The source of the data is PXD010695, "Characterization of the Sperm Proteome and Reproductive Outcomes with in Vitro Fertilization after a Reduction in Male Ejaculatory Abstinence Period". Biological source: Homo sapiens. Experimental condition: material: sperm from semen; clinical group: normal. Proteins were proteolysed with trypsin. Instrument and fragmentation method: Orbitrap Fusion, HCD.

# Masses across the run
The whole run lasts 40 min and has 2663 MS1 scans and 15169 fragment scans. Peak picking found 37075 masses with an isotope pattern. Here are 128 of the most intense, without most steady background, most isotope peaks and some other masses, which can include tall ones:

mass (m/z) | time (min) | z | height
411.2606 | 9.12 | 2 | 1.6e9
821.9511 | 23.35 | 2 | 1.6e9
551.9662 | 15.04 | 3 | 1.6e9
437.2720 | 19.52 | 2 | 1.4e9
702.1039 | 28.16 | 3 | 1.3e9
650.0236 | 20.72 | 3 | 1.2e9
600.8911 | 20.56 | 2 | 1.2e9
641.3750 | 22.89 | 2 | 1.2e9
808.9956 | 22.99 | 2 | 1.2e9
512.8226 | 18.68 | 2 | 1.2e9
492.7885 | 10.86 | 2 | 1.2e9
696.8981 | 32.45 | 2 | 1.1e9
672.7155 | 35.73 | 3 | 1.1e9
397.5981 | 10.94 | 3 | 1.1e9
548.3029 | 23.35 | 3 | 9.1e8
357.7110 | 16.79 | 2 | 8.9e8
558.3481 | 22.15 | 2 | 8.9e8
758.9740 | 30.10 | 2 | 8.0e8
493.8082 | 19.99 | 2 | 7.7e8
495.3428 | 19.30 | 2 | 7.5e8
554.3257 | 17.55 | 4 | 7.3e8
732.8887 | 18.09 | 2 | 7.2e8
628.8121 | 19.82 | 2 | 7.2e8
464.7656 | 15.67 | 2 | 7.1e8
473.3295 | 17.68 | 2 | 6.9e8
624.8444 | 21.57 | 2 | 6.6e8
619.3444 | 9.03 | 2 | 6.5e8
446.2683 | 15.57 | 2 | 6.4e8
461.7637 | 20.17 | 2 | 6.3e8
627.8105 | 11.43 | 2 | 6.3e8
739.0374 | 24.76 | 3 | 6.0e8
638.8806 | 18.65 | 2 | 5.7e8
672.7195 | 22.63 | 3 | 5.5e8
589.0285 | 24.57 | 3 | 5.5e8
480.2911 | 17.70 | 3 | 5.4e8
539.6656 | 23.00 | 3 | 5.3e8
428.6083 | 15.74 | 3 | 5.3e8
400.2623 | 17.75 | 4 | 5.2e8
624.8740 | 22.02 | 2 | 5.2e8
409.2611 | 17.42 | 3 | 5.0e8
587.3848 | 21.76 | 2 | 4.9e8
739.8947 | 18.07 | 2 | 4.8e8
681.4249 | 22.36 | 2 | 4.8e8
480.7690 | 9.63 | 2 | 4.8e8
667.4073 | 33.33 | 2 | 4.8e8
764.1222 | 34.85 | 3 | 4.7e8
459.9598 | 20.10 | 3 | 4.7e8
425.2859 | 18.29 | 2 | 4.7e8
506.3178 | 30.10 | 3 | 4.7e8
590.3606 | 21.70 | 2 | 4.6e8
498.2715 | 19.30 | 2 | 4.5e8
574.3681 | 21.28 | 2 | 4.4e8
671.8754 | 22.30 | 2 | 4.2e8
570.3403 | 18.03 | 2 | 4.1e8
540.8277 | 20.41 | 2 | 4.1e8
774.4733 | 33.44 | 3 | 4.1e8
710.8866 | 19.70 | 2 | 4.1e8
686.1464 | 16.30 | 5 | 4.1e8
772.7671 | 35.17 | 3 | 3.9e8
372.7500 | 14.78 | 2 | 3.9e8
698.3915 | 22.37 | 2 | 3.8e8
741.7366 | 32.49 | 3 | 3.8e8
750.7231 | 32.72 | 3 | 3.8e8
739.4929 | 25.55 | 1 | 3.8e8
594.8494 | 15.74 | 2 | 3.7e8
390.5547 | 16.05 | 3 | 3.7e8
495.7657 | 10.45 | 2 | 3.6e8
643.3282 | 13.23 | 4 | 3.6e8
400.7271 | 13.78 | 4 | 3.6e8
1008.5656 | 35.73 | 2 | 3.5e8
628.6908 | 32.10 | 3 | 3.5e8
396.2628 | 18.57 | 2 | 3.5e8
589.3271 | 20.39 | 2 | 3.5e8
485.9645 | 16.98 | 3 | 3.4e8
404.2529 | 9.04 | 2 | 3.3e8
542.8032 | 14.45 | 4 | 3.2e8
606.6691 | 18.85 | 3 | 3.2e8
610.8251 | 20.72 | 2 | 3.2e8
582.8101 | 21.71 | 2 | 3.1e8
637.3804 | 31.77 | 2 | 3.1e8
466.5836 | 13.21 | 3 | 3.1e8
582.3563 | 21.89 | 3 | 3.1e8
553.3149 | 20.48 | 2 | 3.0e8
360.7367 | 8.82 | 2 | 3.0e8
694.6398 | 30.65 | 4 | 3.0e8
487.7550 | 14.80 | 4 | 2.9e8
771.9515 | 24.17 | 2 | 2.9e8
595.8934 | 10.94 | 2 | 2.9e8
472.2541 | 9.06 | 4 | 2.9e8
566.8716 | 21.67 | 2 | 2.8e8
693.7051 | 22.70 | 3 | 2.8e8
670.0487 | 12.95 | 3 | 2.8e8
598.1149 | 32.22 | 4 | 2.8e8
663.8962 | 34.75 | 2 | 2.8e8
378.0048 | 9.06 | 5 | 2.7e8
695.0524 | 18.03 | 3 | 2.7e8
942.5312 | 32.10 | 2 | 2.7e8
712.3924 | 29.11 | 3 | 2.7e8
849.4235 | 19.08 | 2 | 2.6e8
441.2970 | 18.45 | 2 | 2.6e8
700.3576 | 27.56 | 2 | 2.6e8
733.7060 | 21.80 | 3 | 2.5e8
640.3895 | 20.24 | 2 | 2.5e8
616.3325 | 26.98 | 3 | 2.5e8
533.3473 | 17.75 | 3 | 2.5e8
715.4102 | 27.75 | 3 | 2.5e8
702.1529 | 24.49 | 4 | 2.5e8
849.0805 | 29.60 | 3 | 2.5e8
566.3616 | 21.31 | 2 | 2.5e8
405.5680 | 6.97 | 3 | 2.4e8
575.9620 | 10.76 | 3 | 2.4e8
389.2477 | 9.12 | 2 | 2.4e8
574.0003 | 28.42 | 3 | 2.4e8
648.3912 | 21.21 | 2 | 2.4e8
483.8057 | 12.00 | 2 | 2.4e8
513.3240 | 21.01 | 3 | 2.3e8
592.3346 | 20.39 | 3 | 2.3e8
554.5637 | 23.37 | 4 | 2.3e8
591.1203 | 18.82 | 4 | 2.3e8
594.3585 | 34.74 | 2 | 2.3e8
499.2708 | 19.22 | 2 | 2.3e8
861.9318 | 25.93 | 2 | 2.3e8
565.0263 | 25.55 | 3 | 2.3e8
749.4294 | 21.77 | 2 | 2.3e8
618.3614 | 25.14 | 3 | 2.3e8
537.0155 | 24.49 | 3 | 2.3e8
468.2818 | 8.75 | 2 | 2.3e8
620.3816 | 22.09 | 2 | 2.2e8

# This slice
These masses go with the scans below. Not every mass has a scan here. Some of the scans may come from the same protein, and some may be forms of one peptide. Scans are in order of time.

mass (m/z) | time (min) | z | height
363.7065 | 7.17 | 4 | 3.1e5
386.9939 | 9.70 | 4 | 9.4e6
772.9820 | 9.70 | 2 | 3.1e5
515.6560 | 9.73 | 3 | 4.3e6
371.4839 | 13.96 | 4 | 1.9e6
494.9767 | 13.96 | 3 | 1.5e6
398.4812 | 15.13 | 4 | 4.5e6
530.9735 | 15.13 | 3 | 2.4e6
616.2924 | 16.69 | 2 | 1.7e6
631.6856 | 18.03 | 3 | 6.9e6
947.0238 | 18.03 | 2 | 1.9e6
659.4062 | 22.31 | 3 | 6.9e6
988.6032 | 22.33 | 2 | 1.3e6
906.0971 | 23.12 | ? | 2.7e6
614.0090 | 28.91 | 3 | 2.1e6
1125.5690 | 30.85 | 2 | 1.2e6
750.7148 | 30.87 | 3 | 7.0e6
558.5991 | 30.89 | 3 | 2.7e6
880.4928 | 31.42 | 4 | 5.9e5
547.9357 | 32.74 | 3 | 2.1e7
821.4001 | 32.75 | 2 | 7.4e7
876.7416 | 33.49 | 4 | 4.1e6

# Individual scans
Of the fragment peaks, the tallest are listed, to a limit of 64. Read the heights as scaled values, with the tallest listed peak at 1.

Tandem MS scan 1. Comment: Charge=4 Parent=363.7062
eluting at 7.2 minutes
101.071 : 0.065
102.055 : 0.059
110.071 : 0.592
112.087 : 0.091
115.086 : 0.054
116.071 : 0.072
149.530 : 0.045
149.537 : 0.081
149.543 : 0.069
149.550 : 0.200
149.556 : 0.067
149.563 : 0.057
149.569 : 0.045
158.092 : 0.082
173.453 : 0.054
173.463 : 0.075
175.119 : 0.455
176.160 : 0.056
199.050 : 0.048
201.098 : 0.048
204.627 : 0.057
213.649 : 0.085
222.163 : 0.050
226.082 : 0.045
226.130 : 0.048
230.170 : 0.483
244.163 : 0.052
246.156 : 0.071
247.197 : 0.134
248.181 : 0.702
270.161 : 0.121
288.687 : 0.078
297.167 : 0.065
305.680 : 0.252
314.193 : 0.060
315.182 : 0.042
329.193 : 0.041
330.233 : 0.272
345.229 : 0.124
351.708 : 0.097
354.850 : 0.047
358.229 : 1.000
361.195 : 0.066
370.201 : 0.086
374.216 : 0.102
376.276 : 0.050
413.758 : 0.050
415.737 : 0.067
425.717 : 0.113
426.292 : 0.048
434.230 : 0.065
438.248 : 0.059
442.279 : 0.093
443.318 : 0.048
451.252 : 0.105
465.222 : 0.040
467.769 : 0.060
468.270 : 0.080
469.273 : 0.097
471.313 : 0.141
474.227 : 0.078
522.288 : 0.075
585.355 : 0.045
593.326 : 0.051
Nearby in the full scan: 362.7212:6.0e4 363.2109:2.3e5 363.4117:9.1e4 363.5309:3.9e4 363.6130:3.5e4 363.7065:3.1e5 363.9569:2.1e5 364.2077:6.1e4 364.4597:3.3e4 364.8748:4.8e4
Explained peaks: 101.071 [imm Q] | 102.055 [imm E] | 110.071 [imm H] | 112.087 [imm R-NH3] | 158.092 [y1-NH3+] | 175.119 [y1+] | 226.130 [y3-NH3++] | 230.170 [cleaved tag] | 270.161 [y4++] | 297.167 [y5-NH3++] | 305.680 [y5++] | 314.193 [y2-NH3+] | 330.233 [a1+] | 358.229 [b1+] | 361.195 [y6-H2O++] | 370.201 [y6++] | 425.717 [y7-NH3++] | 434.230 [y7++] | 443.318 [a2+] | 451.252 [y3-NH3+] | 471.313 [b2+] | 522.288 [y4-NH3+] | 585.355 [b3+] | 593.326 [y5-NH3+]
Peptide: [TMT6plex]-QINQEAAHRR (very strong)
Protein: E3 ubiquitin-protein ligase NEDD4-like (NEDD4L, Q96PU5)

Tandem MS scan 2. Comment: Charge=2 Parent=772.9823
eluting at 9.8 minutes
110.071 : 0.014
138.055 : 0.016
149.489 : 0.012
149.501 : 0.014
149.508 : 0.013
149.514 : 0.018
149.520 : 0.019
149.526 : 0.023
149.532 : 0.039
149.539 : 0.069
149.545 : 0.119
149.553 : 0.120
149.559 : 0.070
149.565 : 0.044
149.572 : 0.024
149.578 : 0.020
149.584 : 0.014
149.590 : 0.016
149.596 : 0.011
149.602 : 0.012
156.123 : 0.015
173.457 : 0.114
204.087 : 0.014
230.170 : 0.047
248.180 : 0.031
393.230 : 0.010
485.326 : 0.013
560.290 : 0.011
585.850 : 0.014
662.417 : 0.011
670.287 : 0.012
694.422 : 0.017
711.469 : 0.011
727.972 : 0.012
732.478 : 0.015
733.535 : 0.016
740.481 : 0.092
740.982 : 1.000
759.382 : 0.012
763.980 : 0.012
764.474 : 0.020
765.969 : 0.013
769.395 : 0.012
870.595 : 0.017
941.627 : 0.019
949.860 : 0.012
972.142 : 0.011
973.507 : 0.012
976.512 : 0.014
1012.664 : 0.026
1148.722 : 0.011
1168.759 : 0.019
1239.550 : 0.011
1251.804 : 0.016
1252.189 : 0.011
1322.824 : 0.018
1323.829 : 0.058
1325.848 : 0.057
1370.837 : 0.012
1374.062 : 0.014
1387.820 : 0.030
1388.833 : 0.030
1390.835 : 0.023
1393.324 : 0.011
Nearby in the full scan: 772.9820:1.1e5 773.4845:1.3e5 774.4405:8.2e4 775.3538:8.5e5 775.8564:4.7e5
Explained peaks: 110.071 [imm H] | 230.170 [cleaved tag] | 733.535 [y2+] | 740.982 [p-CH4SO++] | 763.980 [p-H2O++] | 764.474 [p-NH3++] | 870.595 [y3+] | 941.627 [y4+] | 1012.664 [y5+] | 1168.759 [y7+]
Peptide: [TMT6plex]-M[Oxidation]GVAAHK[TMT6plex]K[TMT6plex] (strong)
Protein: Protein S100-A8 (S100A8, P05109)

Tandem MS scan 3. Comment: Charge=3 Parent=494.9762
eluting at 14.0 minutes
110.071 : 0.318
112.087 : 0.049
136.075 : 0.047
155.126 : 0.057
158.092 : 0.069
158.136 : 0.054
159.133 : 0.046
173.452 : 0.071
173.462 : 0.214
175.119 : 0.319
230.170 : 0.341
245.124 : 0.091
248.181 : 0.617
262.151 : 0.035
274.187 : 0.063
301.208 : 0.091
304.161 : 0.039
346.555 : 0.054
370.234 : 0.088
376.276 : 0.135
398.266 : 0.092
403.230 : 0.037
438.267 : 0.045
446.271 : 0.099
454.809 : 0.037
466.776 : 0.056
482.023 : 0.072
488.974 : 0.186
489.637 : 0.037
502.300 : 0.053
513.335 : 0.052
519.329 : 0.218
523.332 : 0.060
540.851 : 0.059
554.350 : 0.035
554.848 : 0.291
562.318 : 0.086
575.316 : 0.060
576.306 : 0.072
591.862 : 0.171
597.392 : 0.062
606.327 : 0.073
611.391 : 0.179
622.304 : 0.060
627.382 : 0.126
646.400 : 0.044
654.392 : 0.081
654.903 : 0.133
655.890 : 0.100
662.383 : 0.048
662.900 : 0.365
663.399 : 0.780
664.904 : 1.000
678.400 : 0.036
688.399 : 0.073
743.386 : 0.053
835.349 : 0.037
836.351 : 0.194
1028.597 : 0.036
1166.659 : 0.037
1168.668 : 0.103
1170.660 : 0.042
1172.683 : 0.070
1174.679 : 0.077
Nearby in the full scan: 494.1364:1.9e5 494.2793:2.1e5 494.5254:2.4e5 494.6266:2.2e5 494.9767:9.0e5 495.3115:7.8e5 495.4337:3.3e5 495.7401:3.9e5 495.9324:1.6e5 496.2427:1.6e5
Explained peaks: 110.071 [imm H] | 112.087 [imm R-NH3] | 158.092 [y1-NH3+] | 175.119 [y1+] | 230.170 [cleaved tag] | 245.124 [y2-NH3+] | 262.151 [y2+] | 301.208 [b1+] | 398.266 [b3++] | 438.267 [b2+] | 446.271 [y4+] | 454.809 [b4++] | 488.974 [p-H2O+++] | 519.329 [b5++] | 523.332 [y7++] | 554.848 [b6++] | 575.316 [y5+] | 591.862 [y8++] | 611.391 [b7++] | 654.903 [b8++] | 688.399 [y6+]
Peptide: [TMT6plex]-AHK[TMT6plex]LEAISR (very strong)
Protein: Cyclin-Y (CCNY, Q8ND76)

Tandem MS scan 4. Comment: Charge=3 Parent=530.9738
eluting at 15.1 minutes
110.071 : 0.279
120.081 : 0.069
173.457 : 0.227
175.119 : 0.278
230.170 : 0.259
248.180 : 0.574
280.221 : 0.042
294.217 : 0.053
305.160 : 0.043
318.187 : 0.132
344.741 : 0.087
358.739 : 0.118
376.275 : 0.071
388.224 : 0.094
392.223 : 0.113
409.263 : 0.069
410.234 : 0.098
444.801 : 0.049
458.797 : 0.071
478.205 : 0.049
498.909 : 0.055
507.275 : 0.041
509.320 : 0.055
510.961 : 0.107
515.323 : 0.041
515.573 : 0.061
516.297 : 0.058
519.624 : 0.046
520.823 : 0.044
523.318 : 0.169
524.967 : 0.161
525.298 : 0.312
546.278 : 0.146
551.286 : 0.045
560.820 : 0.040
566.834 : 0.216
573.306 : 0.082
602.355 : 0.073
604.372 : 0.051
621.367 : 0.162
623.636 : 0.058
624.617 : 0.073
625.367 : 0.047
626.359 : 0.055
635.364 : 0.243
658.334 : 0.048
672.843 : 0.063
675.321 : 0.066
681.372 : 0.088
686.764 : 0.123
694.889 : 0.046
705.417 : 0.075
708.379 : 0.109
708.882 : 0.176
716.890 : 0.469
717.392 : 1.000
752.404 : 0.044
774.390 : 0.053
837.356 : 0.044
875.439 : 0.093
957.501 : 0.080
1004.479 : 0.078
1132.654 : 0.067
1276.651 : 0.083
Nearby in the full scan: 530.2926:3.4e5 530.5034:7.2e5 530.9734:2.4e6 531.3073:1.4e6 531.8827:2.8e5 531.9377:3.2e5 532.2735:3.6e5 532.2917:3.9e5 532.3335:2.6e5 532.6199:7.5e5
Explained peaks: 110.071 [imm H] | 120.081 [imm F] | 175.119 [y1+] | 230.170 [cleaved tag] | 294.217 [b1++] | 305.160 [y2-NH3+] | 358.739 [b2++] | 409.263 [b3++] | 458.797 [b4++] | 523.318 [b5++] | 524.967 [p-H2O+++] | 525.298 [p-NH3+++] | 546.278 [y4+] | 566.834 [b6++] | 626.359 [b7-H2O++] | 635.364 [b7++] | 675.321 [y5+] | 774.390 [y6+] | 875.439 [y7+] | 1004.479 [y8+] | 1132.654 [b6+]
Peptide: [TMT6plex]-K[TMT6plex]ETVESHFR (very strong)
Protein: Mechanosensitive cation channel TMEM63A (TMEM63A, O94886)

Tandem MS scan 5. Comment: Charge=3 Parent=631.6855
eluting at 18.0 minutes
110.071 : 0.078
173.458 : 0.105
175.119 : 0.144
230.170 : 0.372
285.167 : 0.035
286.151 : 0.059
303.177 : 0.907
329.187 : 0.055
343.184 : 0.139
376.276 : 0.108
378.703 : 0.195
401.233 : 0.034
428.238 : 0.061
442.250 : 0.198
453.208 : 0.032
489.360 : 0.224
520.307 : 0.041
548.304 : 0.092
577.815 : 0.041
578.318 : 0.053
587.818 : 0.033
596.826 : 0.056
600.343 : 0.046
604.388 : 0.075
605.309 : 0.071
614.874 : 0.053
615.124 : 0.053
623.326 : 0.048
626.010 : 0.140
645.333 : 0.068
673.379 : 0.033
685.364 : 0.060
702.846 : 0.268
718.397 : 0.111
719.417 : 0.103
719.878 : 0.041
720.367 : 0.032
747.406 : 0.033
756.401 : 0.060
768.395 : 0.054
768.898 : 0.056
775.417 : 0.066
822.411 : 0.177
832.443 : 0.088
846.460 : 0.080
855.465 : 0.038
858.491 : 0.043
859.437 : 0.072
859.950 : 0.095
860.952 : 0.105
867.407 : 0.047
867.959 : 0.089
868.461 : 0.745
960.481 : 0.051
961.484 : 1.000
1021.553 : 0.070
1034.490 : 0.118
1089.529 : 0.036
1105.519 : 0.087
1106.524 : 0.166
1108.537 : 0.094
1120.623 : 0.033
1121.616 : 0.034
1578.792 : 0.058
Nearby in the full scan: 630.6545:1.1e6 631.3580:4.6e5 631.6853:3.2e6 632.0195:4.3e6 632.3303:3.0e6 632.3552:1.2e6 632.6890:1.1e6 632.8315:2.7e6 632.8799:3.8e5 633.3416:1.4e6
Explained peaks: 110.071 [imm H] | 230.170 [cleaved tag] | 343.184 [b4++] | 376.276 [y1+] | 378.703 [b5++] | 401.233 [b2+] | 428.238 [b6++] | 489.360 [y2+] | 520.307 [a3+] | 548.304 [b3+] | 587.818 [b8++] | 604.388 [y3+] | 626.010 [p-NH3+++] | 645.333 [b9++] | 673.379 [y9++] | 685.364 [b4+] | 702.846 [b10++] | 719.417 [y4+] | 756.401 [b5+] | 855.465 [b6+] | 858.491 [y5-NH3+] | 1021.553 [y6-NH3+] | 1120.623 [y7-NH3+]
Peptide: [TMT6plex]-GNFHAVYRDDLK[TMT6plex] (very strong)
Protein: Protein S100-A8 (S100A8, P05109)
Likely interfering peptide: [TMT6plex]-PDYLGADQR, 2+, precursor 632.33. Ions: 175.119 [y1+] | 303.177 [y2+] | 442.250 [b2+] | 605.309 [b3+] | 718.397 [b4+] | 775.417 [b5+] | 822.411 [y7+] | 846.460 [b6+] | 961.484 [b7+]

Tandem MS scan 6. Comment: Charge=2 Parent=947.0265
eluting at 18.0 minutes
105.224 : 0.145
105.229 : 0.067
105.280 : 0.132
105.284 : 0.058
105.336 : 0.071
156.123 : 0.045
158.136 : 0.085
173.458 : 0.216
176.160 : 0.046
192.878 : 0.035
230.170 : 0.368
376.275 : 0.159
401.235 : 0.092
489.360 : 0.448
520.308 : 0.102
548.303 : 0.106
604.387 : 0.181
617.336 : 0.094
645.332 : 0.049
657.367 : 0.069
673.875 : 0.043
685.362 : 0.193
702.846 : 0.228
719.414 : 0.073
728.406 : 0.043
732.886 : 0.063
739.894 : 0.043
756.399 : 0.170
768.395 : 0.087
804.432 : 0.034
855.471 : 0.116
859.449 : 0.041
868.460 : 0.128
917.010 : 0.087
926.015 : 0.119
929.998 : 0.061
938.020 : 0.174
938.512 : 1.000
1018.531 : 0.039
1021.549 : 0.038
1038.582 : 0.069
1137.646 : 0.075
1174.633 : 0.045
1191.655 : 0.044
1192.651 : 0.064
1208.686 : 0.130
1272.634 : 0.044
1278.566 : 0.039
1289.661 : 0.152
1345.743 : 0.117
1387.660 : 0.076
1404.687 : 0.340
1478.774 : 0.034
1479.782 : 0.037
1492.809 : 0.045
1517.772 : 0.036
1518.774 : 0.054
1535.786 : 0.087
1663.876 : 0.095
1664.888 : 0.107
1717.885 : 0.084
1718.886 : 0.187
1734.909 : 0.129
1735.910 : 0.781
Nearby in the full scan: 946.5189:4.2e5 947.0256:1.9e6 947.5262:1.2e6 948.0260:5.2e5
Same neutral mass as scan 5, in a different charge state and at about the same time. The peaks in common include scan 5's b5+, b6+, b9++, b10++, y1+, y2+, y3+ and y4+.
Explained peaks: 230.170 [cleaved tag] | 376.275 [y1+] | 401.235 [b2+] | 489.360 [y2+] | 520.308 [a3+] | 548.303 [b3+] | 604.387 [y3+] | 645.332 [b9++] | 657.367 [a4+] | 685.362 [b4+] | 702.846 [b10++] | 719.414 [y4+] | 728.406 [a5+] | 756.399 [b5+] | 855.471 [b6+] | 938.020 [p-H2O++] | 938.512 [p-NH3++] | 1018.531 [b7+] | 1021.549 [y6-NH3+] | 1038.582 [y6+] | 1137.646 [y7+] | 1174.633 [b8+] | 1191.655 [y8-NH3+] | 1192.651 [y8-NH3+ M+1] | 1208.686 [y8+] | 1272.634 [b9-NH3+] | 1289.661 [b9+] | 1345.743 [y9+] | 1387.660 [b10-NH3+] | 1404.687 [b10+] | 1492.809 [y10+] | 1517.772 [b11+] | 1518.774 [b11+ M+1]
Peptide: [TMT6plex]-GNFHAVYRDDLK[TMT6plex] (very strong)
Protein: Protein S100-A8 (S100A8, P05109)

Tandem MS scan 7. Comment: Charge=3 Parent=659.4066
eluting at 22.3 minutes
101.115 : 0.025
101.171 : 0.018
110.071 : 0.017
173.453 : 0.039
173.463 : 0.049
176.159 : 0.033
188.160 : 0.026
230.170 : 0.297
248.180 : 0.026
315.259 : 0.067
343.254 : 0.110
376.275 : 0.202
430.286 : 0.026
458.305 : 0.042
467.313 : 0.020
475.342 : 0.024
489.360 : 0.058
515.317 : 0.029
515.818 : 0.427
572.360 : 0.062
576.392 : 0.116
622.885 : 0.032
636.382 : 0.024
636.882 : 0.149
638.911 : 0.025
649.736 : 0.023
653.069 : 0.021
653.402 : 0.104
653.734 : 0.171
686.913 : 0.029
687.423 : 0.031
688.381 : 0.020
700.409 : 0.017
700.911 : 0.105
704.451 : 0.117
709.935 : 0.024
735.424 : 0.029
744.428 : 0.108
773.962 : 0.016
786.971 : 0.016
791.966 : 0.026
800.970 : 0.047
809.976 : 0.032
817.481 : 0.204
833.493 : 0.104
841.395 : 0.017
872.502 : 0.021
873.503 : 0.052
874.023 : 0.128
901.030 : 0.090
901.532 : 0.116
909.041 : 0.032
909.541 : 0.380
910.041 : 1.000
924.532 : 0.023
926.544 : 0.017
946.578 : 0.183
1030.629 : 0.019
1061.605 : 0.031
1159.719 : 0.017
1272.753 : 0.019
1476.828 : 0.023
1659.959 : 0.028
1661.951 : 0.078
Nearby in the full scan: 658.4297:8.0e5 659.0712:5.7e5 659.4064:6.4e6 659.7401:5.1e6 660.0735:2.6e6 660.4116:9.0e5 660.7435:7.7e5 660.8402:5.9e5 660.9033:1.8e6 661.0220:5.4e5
Explained peaks: 230.170 [cleaved tag] | 315.259 [a1+] | 343.254 [b1+] | 376.275 [y1+] | 430.286 [b2+] | 458.305 [b4++] | 489.360 [y2+] | 515.818 [b5++] | 572.360 [b6++] | 576.392 [y3+] | 636.882 [b7++] | 653.402 [p-H2O+++] | 653.734 [p-NH3+++] | 687.423 [y4-NH3+] | 688.381 [int SQK[TMT6plex]D] | 700.911 [b8++] | 704.451 [y4+] | 709.935 [y8++] | 735.424 [b9-H2O++] | 744.428 [b9++] | 773.962 [y9++] | 791.966 [b10-H2O++] | 800.970 [b10++] | 817.481 [y10++] | 833.493 [y5+] | 946.578 [y6+] | 1030.629 [b5+] | 1061.605 [y7+] | 1272.753 [b7+]
Peptide: [TMT6plex]-ISQK[TMT6plex]DIEQSIK[TMT6plex] (very strong)
Protein: Annexin A4 (ANXA4, P09525)

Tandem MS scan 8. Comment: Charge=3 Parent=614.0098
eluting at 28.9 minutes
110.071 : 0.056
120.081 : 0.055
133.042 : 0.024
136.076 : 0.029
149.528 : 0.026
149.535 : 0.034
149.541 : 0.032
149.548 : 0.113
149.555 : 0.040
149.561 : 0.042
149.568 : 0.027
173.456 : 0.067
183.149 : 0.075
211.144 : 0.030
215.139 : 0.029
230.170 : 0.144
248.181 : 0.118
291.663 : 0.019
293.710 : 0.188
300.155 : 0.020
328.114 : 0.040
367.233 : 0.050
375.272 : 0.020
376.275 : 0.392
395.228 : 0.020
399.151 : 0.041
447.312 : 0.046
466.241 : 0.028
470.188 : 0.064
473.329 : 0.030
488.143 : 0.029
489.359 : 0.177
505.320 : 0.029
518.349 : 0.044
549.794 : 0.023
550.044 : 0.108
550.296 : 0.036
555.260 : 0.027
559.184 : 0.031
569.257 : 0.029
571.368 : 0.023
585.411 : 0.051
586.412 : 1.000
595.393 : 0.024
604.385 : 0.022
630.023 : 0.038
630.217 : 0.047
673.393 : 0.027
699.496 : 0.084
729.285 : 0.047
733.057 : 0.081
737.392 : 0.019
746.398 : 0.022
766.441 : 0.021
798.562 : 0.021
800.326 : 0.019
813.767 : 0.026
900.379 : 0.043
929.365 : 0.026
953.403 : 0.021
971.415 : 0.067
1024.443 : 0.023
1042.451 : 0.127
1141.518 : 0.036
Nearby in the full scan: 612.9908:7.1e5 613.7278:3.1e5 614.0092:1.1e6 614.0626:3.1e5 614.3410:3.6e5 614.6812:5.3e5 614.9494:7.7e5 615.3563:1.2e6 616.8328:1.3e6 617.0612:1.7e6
Explained peaks: 133.042 [imm C(cam)] | 183.149 [int IP-CO] | 211.144 [int IP] | 215.139 [a2+] | 230.170 [cleaved tag] | 293.710 [y3++] | 300.155 [b3+] | 328.114 [int PDD] | 376.275 [y1+] | 395.228 [b4-H2O+] | 399.151 [int PDDA] | 470.188 [int PDDAA] | 488.143 [int C[Carbamidomethyl]PDD] | 489.359 [y2+] | 555.260 [b5-H2O+] | 569.257 [int PDDAAV] | 586.412 [y3+] | 699.496 [y4+] | 798.562 [y5+] | 900.379 [b8+] | 953.403 [b9-H2O+] | 971.415 [b9+] | 1024.443 [b10-H2O+] | 1042.451 [b10+] | 1141.518 [b11+]
Peptide: ELGIC[Carbamidomethyl]PDDAAVIPIK[TMT6plex] (very strong)
Protein: Prolactin-inducible protein (PIP, P12273)

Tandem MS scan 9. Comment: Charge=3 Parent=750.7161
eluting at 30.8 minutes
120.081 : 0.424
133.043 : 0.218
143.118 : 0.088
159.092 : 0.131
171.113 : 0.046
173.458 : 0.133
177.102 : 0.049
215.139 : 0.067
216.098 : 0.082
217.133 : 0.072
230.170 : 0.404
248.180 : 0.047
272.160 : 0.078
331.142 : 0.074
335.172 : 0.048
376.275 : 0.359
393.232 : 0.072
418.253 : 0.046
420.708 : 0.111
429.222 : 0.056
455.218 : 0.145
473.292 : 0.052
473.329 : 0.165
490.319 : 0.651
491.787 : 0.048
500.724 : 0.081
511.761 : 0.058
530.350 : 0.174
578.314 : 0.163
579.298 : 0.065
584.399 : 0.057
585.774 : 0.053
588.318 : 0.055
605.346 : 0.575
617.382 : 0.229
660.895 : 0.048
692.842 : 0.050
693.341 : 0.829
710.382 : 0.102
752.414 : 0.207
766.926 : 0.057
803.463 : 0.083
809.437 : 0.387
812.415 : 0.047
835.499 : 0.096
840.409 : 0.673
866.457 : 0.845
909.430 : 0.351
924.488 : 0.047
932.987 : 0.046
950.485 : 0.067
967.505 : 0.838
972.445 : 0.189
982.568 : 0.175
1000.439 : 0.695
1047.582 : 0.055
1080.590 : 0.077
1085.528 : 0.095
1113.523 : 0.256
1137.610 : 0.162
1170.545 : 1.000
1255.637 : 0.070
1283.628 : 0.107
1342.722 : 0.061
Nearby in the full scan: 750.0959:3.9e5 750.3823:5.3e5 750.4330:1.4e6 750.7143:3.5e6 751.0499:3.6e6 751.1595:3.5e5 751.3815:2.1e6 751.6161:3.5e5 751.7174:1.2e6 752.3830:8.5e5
Explained peaks: 120.081 [imm F] | 133.043 [imm C(cam)] | 143.118 [int LG-CO] | 171.113 [int LG] | 215.139 [int IT] | 216.098 [int TGG] | 230.170 [cleaved tag] | 272.160 [int GIT] | 331.142 [int C[Carbamidomethyl]LG] | 376.275 [y1+] | 393.232 [b1+] | 473.292 [y2-NH3+] | 490.319 [y2+] | 578.314 [b3+] | 588.318 [y3-NH3+] | 605.346 [y3+] | 693.341 [b4+] | 752.414 [y4+] | 809.437 [y5+] | 812.415 [a5+] | 840.409 [b5+] | 866.457 [y6+] | 950.485 [y7-NH3+] | 967.505 [y7+] | 972.445 [a6+] | 1000.439 [b6+] | 1080.590 [y8+] | 1085.528 [a7+] | 1113.523 [b7+] | 1137.610 [y9+] | 1170.545 [b8+] | 1255.637 [a9+] | 1283.628 [b9+]
Peptide: [TMT6plex]-YGQDFC[Carbamidomethyl]LGITGGFDNK[TMT6plex] (very strong)
Protein: Cilia- and flagella-associated protein 161 (CFAP161, Q6P656)

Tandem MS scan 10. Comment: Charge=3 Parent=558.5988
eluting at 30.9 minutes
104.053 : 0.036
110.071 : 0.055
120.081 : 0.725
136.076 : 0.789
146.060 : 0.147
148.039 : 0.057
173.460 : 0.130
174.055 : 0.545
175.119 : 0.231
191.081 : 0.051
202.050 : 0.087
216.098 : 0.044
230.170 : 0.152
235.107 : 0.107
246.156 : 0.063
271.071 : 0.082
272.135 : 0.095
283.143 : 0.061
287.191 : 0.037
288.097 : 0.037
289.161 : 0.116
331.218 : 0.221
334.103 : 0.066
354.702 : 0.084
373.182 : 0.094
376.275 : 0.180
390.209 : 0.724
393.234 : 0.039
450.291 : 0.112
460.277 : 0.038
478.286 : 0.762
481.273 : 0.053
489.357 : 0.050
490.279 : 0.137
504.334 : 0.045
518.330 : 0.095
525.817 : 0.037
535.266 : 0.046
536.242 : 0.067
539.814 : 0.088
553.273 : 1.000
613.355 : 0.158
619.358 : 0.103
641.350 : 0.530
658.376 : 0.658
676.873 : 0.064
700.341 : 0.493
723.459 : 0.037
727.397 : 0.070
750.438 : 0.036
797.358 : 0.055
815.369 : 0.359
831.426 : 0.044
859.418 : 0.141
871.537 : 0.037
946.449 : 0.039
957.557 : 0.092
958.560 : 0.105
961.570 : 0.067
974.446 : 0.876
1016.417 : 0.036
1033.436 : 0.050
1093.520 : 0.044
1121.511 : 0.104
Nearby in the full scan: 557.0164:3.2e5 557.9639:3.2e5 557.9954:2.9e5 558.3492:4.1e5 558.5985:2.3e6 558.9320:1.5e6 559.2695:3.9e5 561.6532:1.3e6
Explained peaks: 120.081 [imm F] | 136.076 [imm Y] | 175.119 [y1+] | 216.098 [int TN] | 230.170 [cleaved tag] | 272.135 [y2-NH3+] | 289.161 [y2+] | 331.218 [b1+] | 334.103 [int W[Dioxidation]D] | 373.182 [y3-NH3+] | 390.209 [y3+] | 450.291 [a2+] | 460.277 [b2-H2O+] | 478.286 [b2+] | 535.266 [y4-H2O+] | 536.242 [y4-NH3+] | 553.273 [y4+] | 613.355 [a3+] | 641.350 [b3+] | 700.341 [y5+] | 797.358 [y6-H2O+] | 815.369 [y6+] | 831.426 [a4+] | 859.418 [b4+] | 946.449 [a5+] | 974.446 [b5+] | 1016.417 [y7-NH3+] | 1033.436 [y7+] | 1093.520 [a6+] | 1121.511 [b6+]
Peptide: [TMT6plex]-TFYW[Dioxidation]DFYTNR (strong)
Protein: Prolactin-inducible protein (PIP, P12273)

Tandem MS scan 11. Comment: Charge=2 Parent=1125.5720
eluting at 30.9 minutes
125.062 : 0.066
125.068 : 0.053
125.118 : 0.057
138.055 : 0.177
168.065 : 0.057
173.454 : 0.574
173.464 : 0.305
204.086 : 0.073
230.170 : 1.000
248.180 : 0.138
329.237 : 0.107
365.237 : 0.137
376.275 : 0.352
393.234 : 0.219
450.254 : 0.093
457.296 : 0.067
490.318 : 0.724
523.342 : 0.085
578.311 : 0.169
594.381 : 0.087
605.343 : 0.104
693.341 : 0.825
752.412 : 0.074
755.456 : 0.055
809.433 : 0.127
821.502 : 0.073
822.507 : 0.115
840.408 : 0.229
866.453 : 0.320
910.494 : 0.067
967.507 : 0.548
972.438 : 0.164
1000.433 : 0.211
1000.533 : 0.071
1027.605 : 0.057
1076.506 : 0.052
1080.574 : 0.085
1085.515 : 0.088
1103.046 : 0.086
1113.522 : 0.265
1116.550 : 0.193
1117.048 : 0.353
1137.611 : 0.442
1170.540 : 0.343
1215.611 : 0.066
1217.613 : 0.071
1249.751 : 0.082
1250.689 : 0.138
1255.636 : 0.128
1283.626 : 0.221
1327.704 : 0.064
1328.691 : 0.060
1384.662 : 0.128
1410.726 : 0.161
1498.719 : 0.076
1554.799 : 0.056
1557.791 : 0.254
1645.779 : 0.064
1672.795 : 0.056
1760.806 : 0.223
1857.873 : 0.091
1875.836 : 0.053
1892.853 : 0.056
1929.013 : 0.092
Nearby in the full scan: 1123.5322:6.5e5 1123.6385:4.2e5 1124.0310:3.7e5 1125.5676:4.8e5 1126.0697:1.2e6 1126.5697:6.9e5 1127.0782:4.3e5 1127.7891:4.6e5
The same neutral mass as scan 9, at another charge and at about the same time. Recurring here: scan 9's y2+, y3+, y4+, y5+, y6+, y7+, y8+ and y9+.
Explained peaks: 230.170 [cleaved tag] | 365.237 [a1+] | 376.275 [y1+] | 393.234 [b1+] | 450.254 [b2+] | 490.318 [y2+] | 578.311 [b3+] | 605.343 [y3+] | 693.341 [b4+] | 752.412 [y4+] | 809.433 [y5+] | 840.408 [b5+] | 866.453 [y6+] | 967.507 [y7+] | 972.438 [a6+] | 1000.433 [b6+] | 1080.574 [y8+] | 1113.522 [b7+] | 1116.550 [p-H2O++] | 1117.048 [p-NH3++] | 1137.611 [y9+] | 1170.540 [b8+] | 1250.689 [y10+] | 1255.636 [a9+] | 1283.626 [b9+] | 1384.662 [b10+] | 1410.726 [y11+] | 1498.719 [b12+] | 1557.791 [y12+] | 1645.779 [b13+] | 1672.795 [y13+] | 1760.806 [b14+] | 1857.873 [y15+]
Peptide: [TMT6plex]-YGQDFC[Carbamidomethyl]LGITGGFDNK[TMT6plex] (very strong)
Protein: Cilia- and flagella-associated protein 161 (CFAP161, Q6P656)
Likely interfering peptide: [TMT6plex]-VQGGALEDSQLVAGVAFK[TMT6plex], 2+, precursor 1124.14. Ions: 457.296 [b2+] | 523.342 [y2+] | 594.381 [y3+] | 755.456 [b6+] | 821.502 [y6+] | 1327.704 [b11+]

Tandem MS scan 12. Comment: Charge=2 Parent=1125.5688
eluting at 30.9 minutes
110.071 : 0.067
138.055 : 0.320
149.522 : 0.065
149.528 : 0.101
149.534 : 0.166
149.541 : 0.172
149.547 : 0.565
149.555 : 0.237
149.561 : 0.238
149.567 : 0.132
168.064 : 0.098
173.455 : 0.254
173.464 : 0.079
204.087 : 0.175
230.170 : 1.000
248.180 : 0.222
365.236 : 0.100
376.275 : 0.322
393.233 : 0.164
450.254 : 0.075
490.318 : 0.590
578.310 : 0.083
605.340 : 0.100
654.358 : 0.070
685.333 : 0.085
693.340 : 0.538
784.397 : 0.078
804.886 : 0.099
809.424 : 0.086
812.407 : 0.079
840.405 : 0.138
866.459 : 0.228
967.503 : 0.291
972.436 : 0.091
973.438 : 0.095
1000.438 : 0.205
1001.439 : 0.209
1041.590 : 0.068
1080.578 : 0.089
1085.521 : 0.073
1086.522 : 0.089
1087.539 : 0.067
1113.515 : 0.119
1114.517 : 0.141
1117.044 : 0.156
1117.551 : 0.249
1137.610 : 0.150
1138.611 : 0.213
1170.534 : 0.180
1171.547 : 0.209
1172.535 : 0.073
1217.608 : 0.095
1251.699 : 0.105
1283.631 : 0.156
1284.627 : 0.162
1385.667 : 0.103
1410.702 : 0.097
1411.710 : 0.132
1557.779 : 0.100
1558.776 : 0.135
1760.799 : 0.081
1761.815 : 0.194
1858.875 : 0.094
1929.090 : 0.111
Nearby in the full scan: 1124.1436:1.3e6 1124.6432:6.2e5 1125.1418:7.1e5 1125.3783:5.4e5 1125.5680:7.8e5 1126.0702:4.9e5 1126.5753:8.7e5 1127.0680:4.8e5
Same neutral mass as scan 9, in a different charge state and at about the same time. The peaks in common include that scan's y1+, y2+, y3+, y5+, y6+, y7+, y8+ and y9+.
Explained peaks: 230.170 [cleaved tag] | 365.236 [a1+] | 376.275 [y1+] | 393.233 [b1+] | 450.254 [b2+] | 490.318 [y2+] | 578.310 [b3+] | 605.340 [y3+] | 693.340 [b4+] | 809.424 [y5+] | 812.407 [a5+] | 840.405 [b5+] | 866.459 [y6+] | 967.503 [y7+] | 972.436 [a6+] | 973.438 [a6+ M+1] | 1000.438 [b6+] | 1001.439 [b6+ M+1] | 1080.578 [y8+] | 1085.521 [a7+] | 1086.522 [a7+ M+1] | 1113.515 [b7+] | 1114.517 [b7+ M+1] | 1117.044 [p-NH3++] | 1117.551 [p-NH3++ M+1] | 1137.610 [y9+] | 1170.534 [b8+] | 1171.547 [b8+ M+1] | 1283.631 [b9+] | 1284.627 [b9+ M+1] | 1410.702 [y11+] | 1411.710 [y11+ M+1] | 1557.779 [y12+] | 1558.776 [y12+ M+1] | 1760.799 [b14+]
Peptide: [TMT6plex]-YGQDFC[Carbamidomethyl]LGITGGFDNK[TMT6plex] (very strong)
Protein: Cilia- and flagella-associated protein 161 (CFAP161, Q6P656)

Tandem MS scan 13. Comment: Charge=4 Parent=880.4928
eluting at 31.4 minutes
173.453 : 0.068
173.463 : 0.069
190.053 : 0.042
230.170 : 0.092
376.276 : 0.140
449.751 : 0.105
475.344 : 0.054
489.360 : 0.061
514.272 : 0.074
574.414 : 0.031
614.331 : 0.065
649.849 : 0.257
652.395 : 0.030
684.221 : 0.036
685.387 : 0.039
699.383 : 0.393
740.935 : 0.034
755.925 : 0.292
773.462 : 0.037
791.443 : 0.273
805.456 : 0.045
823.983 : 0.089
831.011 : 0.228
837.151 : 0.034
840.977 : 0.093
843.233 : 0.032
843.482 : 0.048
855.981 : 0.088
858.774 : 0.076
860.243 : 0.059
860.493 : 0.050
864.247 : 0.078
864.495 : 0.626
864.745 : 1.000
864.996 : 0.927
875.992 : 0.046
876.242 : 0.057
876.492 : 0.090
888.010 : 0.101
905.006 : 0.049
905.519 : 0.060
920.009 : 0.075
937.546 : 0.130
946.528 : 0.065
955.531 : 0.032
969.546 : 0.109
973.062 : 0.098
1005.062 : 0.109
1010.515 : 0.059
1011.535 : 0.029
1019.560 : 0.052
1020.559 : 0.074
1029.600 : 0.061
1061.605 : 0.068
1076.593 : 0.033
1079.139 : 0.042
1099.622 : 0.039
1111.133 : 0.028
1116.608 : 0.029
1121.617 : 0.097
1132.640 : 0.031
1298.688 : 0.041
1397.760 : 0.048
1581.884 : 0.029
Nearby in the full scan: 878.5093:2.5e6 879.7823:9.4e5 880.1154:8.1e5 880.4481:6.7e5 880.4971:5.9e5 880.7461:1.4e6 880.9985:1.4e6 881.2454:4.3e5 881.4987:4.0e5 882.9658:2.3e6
Explained peaks: 230.170 [cleaved tag] | 376.276 [y1+] | 449.751 [b6++] | 475.344 [y2+] | 514.272 [b7++] | 574.414 [y3+] | 614.331 [b9++] | 649.849 [b10++] | 652.395 [b4-NH3+] | 699.383 [b11++] | 740.935 [y8++] | 755.925 [b12++] | 773.462 [y9-CH4SO++] | 791.443 [b13++] | 805.456 [y9++] | 823.983 [y10-CH4SO++] | 837.151 [b19+++] | 840.977 [b14++] | 855.981 [y10++] | 864.495 [p-CH4SO++++] | 864.745 [p-CH4SO++++ M+1] | 864.996 [p-CH4SO++++ M+2] | 875.992 [p-H2O++++] | 876.242 [p-NH3++++] | 876.492 [p-NH3++++ M+1] | 888.010 [y11-CH4SO++] | 905.006 [b15++] | 920.009 [y11++] | 937.546 [y12-CH4SO++] | 946.528 [b16-H2O++] | 955.531 [b16++] | 969.546 [y12++] | 973.062 [y13-CH4SO++] | 1005.062 [y13++] | 1010.515 [y6+] | 1011.535 [b17-NH3++] | 1029.600 [y14-CH4SO++] | 1061.605 [y14++] | 1076.593 [b18++] | 1079.139 [y15-CH4SO++] | 1111.133 [y15++] | 1298.688 [b10+] | 1397.760 [b11+] | 1581.884 [b13+]
Peptide: [TMT6plex]-SVRPNDEVTAVLAVQTELK[TMT6plex]EC[Carbamidomethyl]M[Oxidation]VVK[TMT6plex] (very strong)
Protein: Prolactin-inducible protein (PIP, P12273)

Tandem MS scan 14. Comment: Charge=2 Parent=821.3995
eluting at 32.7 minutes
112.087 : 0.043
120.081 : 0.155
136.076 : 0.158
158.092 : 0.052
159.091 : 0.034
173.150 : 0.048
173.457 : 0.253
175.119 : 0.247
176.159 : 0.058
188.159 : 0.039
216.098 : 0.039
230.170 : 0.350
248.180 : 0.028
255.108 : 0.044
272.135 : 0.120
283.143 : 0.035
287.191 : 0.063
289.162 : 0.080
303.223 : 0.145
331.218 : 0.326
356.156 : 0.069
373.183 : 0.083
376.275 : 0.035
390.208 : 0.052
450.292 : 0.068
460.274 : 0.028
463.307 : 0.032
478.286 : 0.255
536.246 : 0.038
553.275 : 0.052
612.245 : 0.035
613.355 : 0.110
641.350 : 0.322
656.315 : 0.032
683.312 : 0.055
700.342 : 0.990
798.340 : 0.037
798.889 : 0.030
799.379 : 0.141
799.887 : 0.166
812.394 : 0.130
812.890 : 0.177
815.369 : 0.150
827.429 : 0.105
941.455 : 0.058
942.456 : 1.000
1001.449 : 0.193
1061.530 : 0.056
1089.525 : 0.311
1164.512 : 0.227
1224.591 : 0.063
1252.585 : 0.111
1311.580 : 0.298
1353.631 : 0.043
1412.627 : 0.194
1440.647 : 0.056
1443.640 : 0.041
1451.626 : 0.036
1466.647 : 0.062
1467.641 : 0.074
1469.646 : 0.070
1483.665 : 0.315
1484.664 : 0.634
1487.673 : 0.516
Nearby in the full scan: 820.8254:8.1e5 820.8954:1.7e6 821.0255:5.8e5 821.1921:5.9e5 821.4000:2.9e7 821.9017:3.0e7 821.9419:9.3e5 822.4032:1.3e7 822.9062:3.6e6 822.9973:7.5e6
Compared with scan 10, this peptide measures about 31.99 Da lighter. Recurring here: that scan's b2+, b3+, y1+, y2+, y3+, y4+, y5+ and y6+. Shifted by that mass: that scan's b4+ to 827.429, b5+ to 942.456, b6+ to 1089.525, y7+ to 1001.449.
Explained peaks: 112.087 [imm R-NH3] | 120.081 [imm F] | 136.076 [imm Y] | 158.092 [y1-NH3+] | 159.091 [imm W] | 175.119 [y1+] | 216.098 [int TN] | 230.170 [cleaved tag] | 272.135 [y2-NH3+] | 289.162 [y2+] | 303.223 [a1+] | 331.218 [b1+] | 373.183 [y3-NH3+] | 390.208 [y3+] | 450.292 [a2+] | 460.274 [b2-H2O+] | 478.286 [b2+] | 536.246 [y4-NH3+] | 553.275 [y4+] | 612.245 [int FYWD] | 613.355 [a3+] | 641.350 [b3+] | 683.312 [y5-NH3+] | 700.342 [y5+] | 798.340 [y6-NH3+] | 812.394 [p-H2O++] | 812.890 [p-NH3++] | 815.369 [y6+] | 827.429 [b4+] | 942.456 [b5+] | 1001.449 [y7+] | 1061.530 [a6+] | 1089.525 [b6+] | 1164.512 [y8+] | 1224.591 [a7+] | 1252.585 [b7+] | 1311.580 [y9+] | 1353.631 [b8+]
Peptide: [TMT6plex]-TFYWDFYTNR (very strong)
Protein: Prolactin-inducible protein (PIP, P12273)

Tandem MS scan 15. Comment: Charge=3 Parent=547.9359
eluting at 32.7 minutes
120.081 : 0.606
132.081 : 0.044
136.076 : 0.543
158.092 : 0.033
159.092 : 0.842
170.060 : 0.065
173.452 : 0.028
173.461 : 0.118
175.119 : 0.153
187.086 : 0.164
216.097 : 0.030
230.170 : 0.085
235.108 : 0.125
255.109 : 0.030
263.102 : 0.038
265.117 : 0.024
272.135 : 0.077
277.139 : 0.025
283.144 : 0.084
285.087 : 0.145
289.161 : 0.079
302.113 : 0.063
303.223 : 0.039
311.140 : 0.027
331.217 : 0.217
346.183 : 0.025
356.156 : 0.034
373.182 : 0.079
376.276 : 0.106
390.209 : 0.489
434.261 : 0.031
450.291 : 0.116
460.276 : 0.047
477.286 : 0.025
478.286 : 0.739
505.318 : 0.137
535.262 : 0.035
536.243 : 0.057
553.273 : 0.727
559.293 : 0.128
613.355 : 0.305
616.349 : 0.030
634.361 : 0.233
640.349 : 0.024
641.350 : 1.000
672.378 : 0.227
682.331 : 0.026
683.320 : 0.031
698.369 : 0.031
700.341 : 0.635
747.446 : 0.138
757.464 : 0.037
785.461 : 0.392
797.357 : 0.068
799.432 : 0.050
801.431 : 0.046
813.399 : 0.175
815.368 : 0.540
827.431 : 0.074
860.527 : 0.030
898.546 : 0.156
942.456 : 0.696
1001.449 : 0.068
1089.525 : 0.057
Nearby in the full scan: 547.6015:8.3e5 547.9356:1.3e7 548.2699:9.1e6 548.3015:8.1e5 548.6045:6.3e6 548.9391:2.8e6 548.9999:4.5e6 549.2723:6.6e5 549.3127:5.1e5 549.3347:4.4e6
The same neutral mass as scan 14, in a different charge state and at about the same time. The peaks in common include scan 14's b6+, y1+, y2+, y3+, y4+, y5+, y6+ and y7+.
Explained peaks: 120.081 [imm F] | 136.076 [imm Y] | 158.092 [y1-NH3+] | 159.092 [imm W] | 175.119 [y1+] | 216.097 [int TN] | 230.170 [cleaved tag] | 235.108 [int DF-CO] | 263.102 [int DF] | 265.117 [int YT] | 272.135 [y2-NH3+] | 277.139 [y4++] | 283.144 [int FY-CO] | 289.161 [y2+] | 302.113 [int WD] | 303.223 [a1+] | 311.140 [int FY] | 331.217 [b1+] | 373.182 [y3-NH3+] | 390.209 [y3+] | 450.291 [a2+] | 460.276 [b2-H2O+] | 478.286 [b2+] | 535.262 [y4-H2O+] | 536.243 [y4-NH3+] | 553.273 [y4+] | 613.355 [a3+] | 641.350 [b3+] | 682.331 [y5-H2O+] | 683.320 [y5-NH3+] | 700.341 [y5+] | 797.357 [y6-H2O+] | 799.432 [a4+] | 815.368 [y6+] | 827.431 [b4+] | 942.456 [b5+] | 1001.449 [y7+] | 1089.525 [b6+]
Peptide: [TMT6plex]-TFYWDFYTNR (very strong)
Protein: Prolactin-inducible protein (PIP, P12273)

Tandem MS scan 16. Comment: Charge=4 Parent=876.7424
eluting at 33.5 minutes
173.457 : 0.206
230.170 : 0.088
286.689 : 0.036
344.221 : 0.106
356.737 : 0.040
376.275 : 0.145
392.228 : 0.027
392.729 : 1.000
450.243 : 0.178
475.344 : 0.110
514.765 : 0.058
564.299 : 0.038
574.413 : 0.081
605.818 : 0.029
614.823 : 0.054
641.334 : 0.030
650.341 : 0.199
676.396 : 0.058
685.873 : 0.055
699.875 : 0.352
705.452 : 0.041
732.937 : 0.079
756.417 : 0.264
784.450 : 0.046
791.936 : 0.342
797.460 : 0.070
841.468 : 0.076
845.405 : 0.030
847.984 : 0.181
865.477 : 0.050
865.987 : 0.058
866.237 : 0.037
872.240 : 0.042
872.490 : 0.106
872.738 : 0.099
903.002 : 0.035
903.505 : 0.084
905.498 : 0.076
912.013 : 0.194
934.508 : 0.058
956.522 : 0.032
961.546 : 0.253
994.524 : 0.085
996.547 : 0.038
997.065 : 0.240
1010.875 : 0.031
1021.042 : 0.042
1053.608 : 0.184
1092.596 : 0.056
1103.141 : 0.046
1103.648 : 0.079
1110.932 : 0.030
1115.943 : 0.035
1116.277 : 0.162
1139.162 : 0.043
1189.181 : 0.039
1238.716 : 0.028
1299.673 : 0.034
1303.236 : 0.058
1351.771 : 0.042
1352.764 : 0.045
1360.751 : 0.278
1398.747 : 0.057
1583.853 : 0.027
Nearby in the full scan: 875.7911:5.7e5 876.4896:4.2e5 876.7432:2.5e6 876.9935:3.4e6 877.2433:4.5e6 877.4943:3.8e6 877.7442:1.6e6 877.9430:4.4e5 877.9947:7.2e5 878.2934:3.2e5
Relative to scan 13, this peptide measures about 15.00 Da lighter. The peaks in common include that scan's y1+, y2+ and y3+.
Explained peaks: 230.170 [cleaved tag] | 286.689 [b3++] | 376.275 [y1+] | 392.729 [b5++] | 450.243 [b6++] | 475.344 [y2+] | 514.765 [b7++] | 564.299 [b8++] | 574.413 [y3+] | 605.818 [b9-H2O++] | 614.823 [b9++] | 641.334 [b10-H2O++] | 650.341 [b10++] | 676.396 [y7++] | 699.875 [b11++] | 705.452 [y4+] | 732.937 [y8++] | 756.417 [b12++] | 784.450 [b5+] | 791.936 [b13++] | 797.460 [y9++] | 841.468 [b14++] | 847.984 [y10++] | 865.477 [y5+] | 872.240 [p-H2O++++] | 872.490 [p-NH3++++] | 872.738 [p-NH3++++ M+1] | 903.002 [y11-H2O++] | 903.505 [y11-NH3++] | 905.498 [b15++] | 912.013 [y11++] | 961.546 [y12++] | 994.524 [y6+] | 997.065 [y13++] | 1053.608 [y14++] | 1103.141 [y15++] | 1103.648 [y15++ M+1] | 1189.181 [y17++] | 1238.716 [y18++] | 1299.673 [b10+] | 1303.236 [y19++] | 1360.751 [y20++] | 1398.747 [b11+]
Peptide: [TMT6plex]-SVRPN[Deamidated]DEVTAVLAVQTELK[TMT6plex]EC[Carbamidomethyl]MVVK[TMT6plex] (very strong)
Protein: Prolactin-inducible protein (PIP, P12273)

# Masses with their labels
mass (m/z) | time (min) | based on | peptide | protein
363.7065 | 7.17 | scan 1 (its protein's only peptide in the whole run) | [TMT6plex]-QINQEAAHRR | NEDD4L (rests on one peptide)
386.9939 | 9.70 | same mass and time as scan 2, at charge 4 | [TMT6plex]-M[Oxidation]GVAAHK[TMT6plex]K[TMT6plex] | S100A8
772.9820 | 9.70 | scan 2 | [TMT6plex]-M[Oxidation]GVAAHK[TMT6plex]K[TMT6plex] | S100A8
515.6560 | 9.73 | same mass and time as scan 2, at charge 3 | [TMT6plex]-M[Oxidation]GVAAHK[TMT6plex]K[TMT6plex] | S100A8
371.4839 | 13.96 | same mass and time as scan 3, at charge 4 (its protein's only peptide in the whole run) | [TMT6plex]-AHK[TMT6plex]LEAISR | CCNY (rests on one peptide)
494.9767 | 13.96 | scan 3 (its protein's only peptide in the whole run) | [TMT6plex]-AHK[TMT6plex]LEAISR | CCNY (rests on one peptide)
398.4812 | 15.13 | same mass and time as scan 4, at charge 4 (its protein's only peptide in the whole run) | [TMT6plex]-K[TMT6plex]ETVESHFR | TMEM63A (rests on one peptide)
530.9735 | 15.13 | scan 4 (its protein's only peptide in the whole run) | [TMT6plex]-K[TMT6plex]ETVESHFR | TMEM63A (rests on one peptide)
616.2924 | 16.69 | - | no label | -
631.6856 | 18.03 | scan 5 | [TMT6plex]-GNFHAVYRDDLK[TMT6plex] | S100A8
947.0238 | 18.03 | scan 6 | [TMT6plex]-GNFHAVYRDDLK[TMT6plex] | S100A8
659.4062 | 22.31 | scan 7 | [TMT6plex]-ISQK[TMT6plex]DIEQSIK[TMT6plex] | ANXA4
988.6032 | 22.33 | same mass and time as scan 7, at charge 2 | [TMT6plex]-ISQK[TMT6plex]DIEQSIK[TMT6plex] | ANXA4
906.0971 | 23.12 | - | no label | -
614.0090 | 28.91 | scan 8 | ELGIC[Carbamidomethyl]PDDAAVIPIK[TMT6plex] | PIP
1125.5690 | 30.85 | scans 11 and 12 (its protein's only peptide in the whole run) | [TMT6plex]-YGQDFC[Carbamidomethyl]LGITGGFDNK[TMT6plex] | CFAP161 (rests on one peptide)
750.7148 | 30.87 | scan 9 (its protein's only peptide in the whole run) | [TMT6plex]-YGQDFC[Carbamidomethyl]LGITGGFDNK[TMT6plex] | CFAP161 (rests on one peptide)
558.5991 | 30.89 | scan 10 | [TMT6plex]-TFYW[Dioxidation]DFYTNR | PIP
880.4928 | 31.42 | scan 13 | [TMT6plex]-SVRPNDEVTAVLAVQTELK[TMT6plex]EC[Carbamidomethyl]M[Oxidation]VVK[TMT6plex] | PIP
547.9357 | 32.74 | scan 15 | [TMT6plex]-TFYWDFYTNR | PIP
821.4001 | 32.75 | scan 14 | [TMT6plex]-TFYWDFYTNR | PIP
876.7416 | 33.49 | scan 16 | [TMT6plex]-SVRPN[Deamidated]DEVTAVLAVQTELK[TMT6plex]EC[Carbamidomethyl]MVVK[TMT6plex] | PIP

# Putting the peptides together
- Scans 2, 5 and 6: 2 peptides of Protein S100-A8 (S100A8, P05109). These scans cover residues 24-35 and 78-85 of its 93 residues.
- Scans 8, 10, 13, 14, 15 and 16: 3 peptides of Prolactin-inducible protein (PIP, P12273). These scans cover residues 45-69, 97-106 and 119-133 of its 146 residues.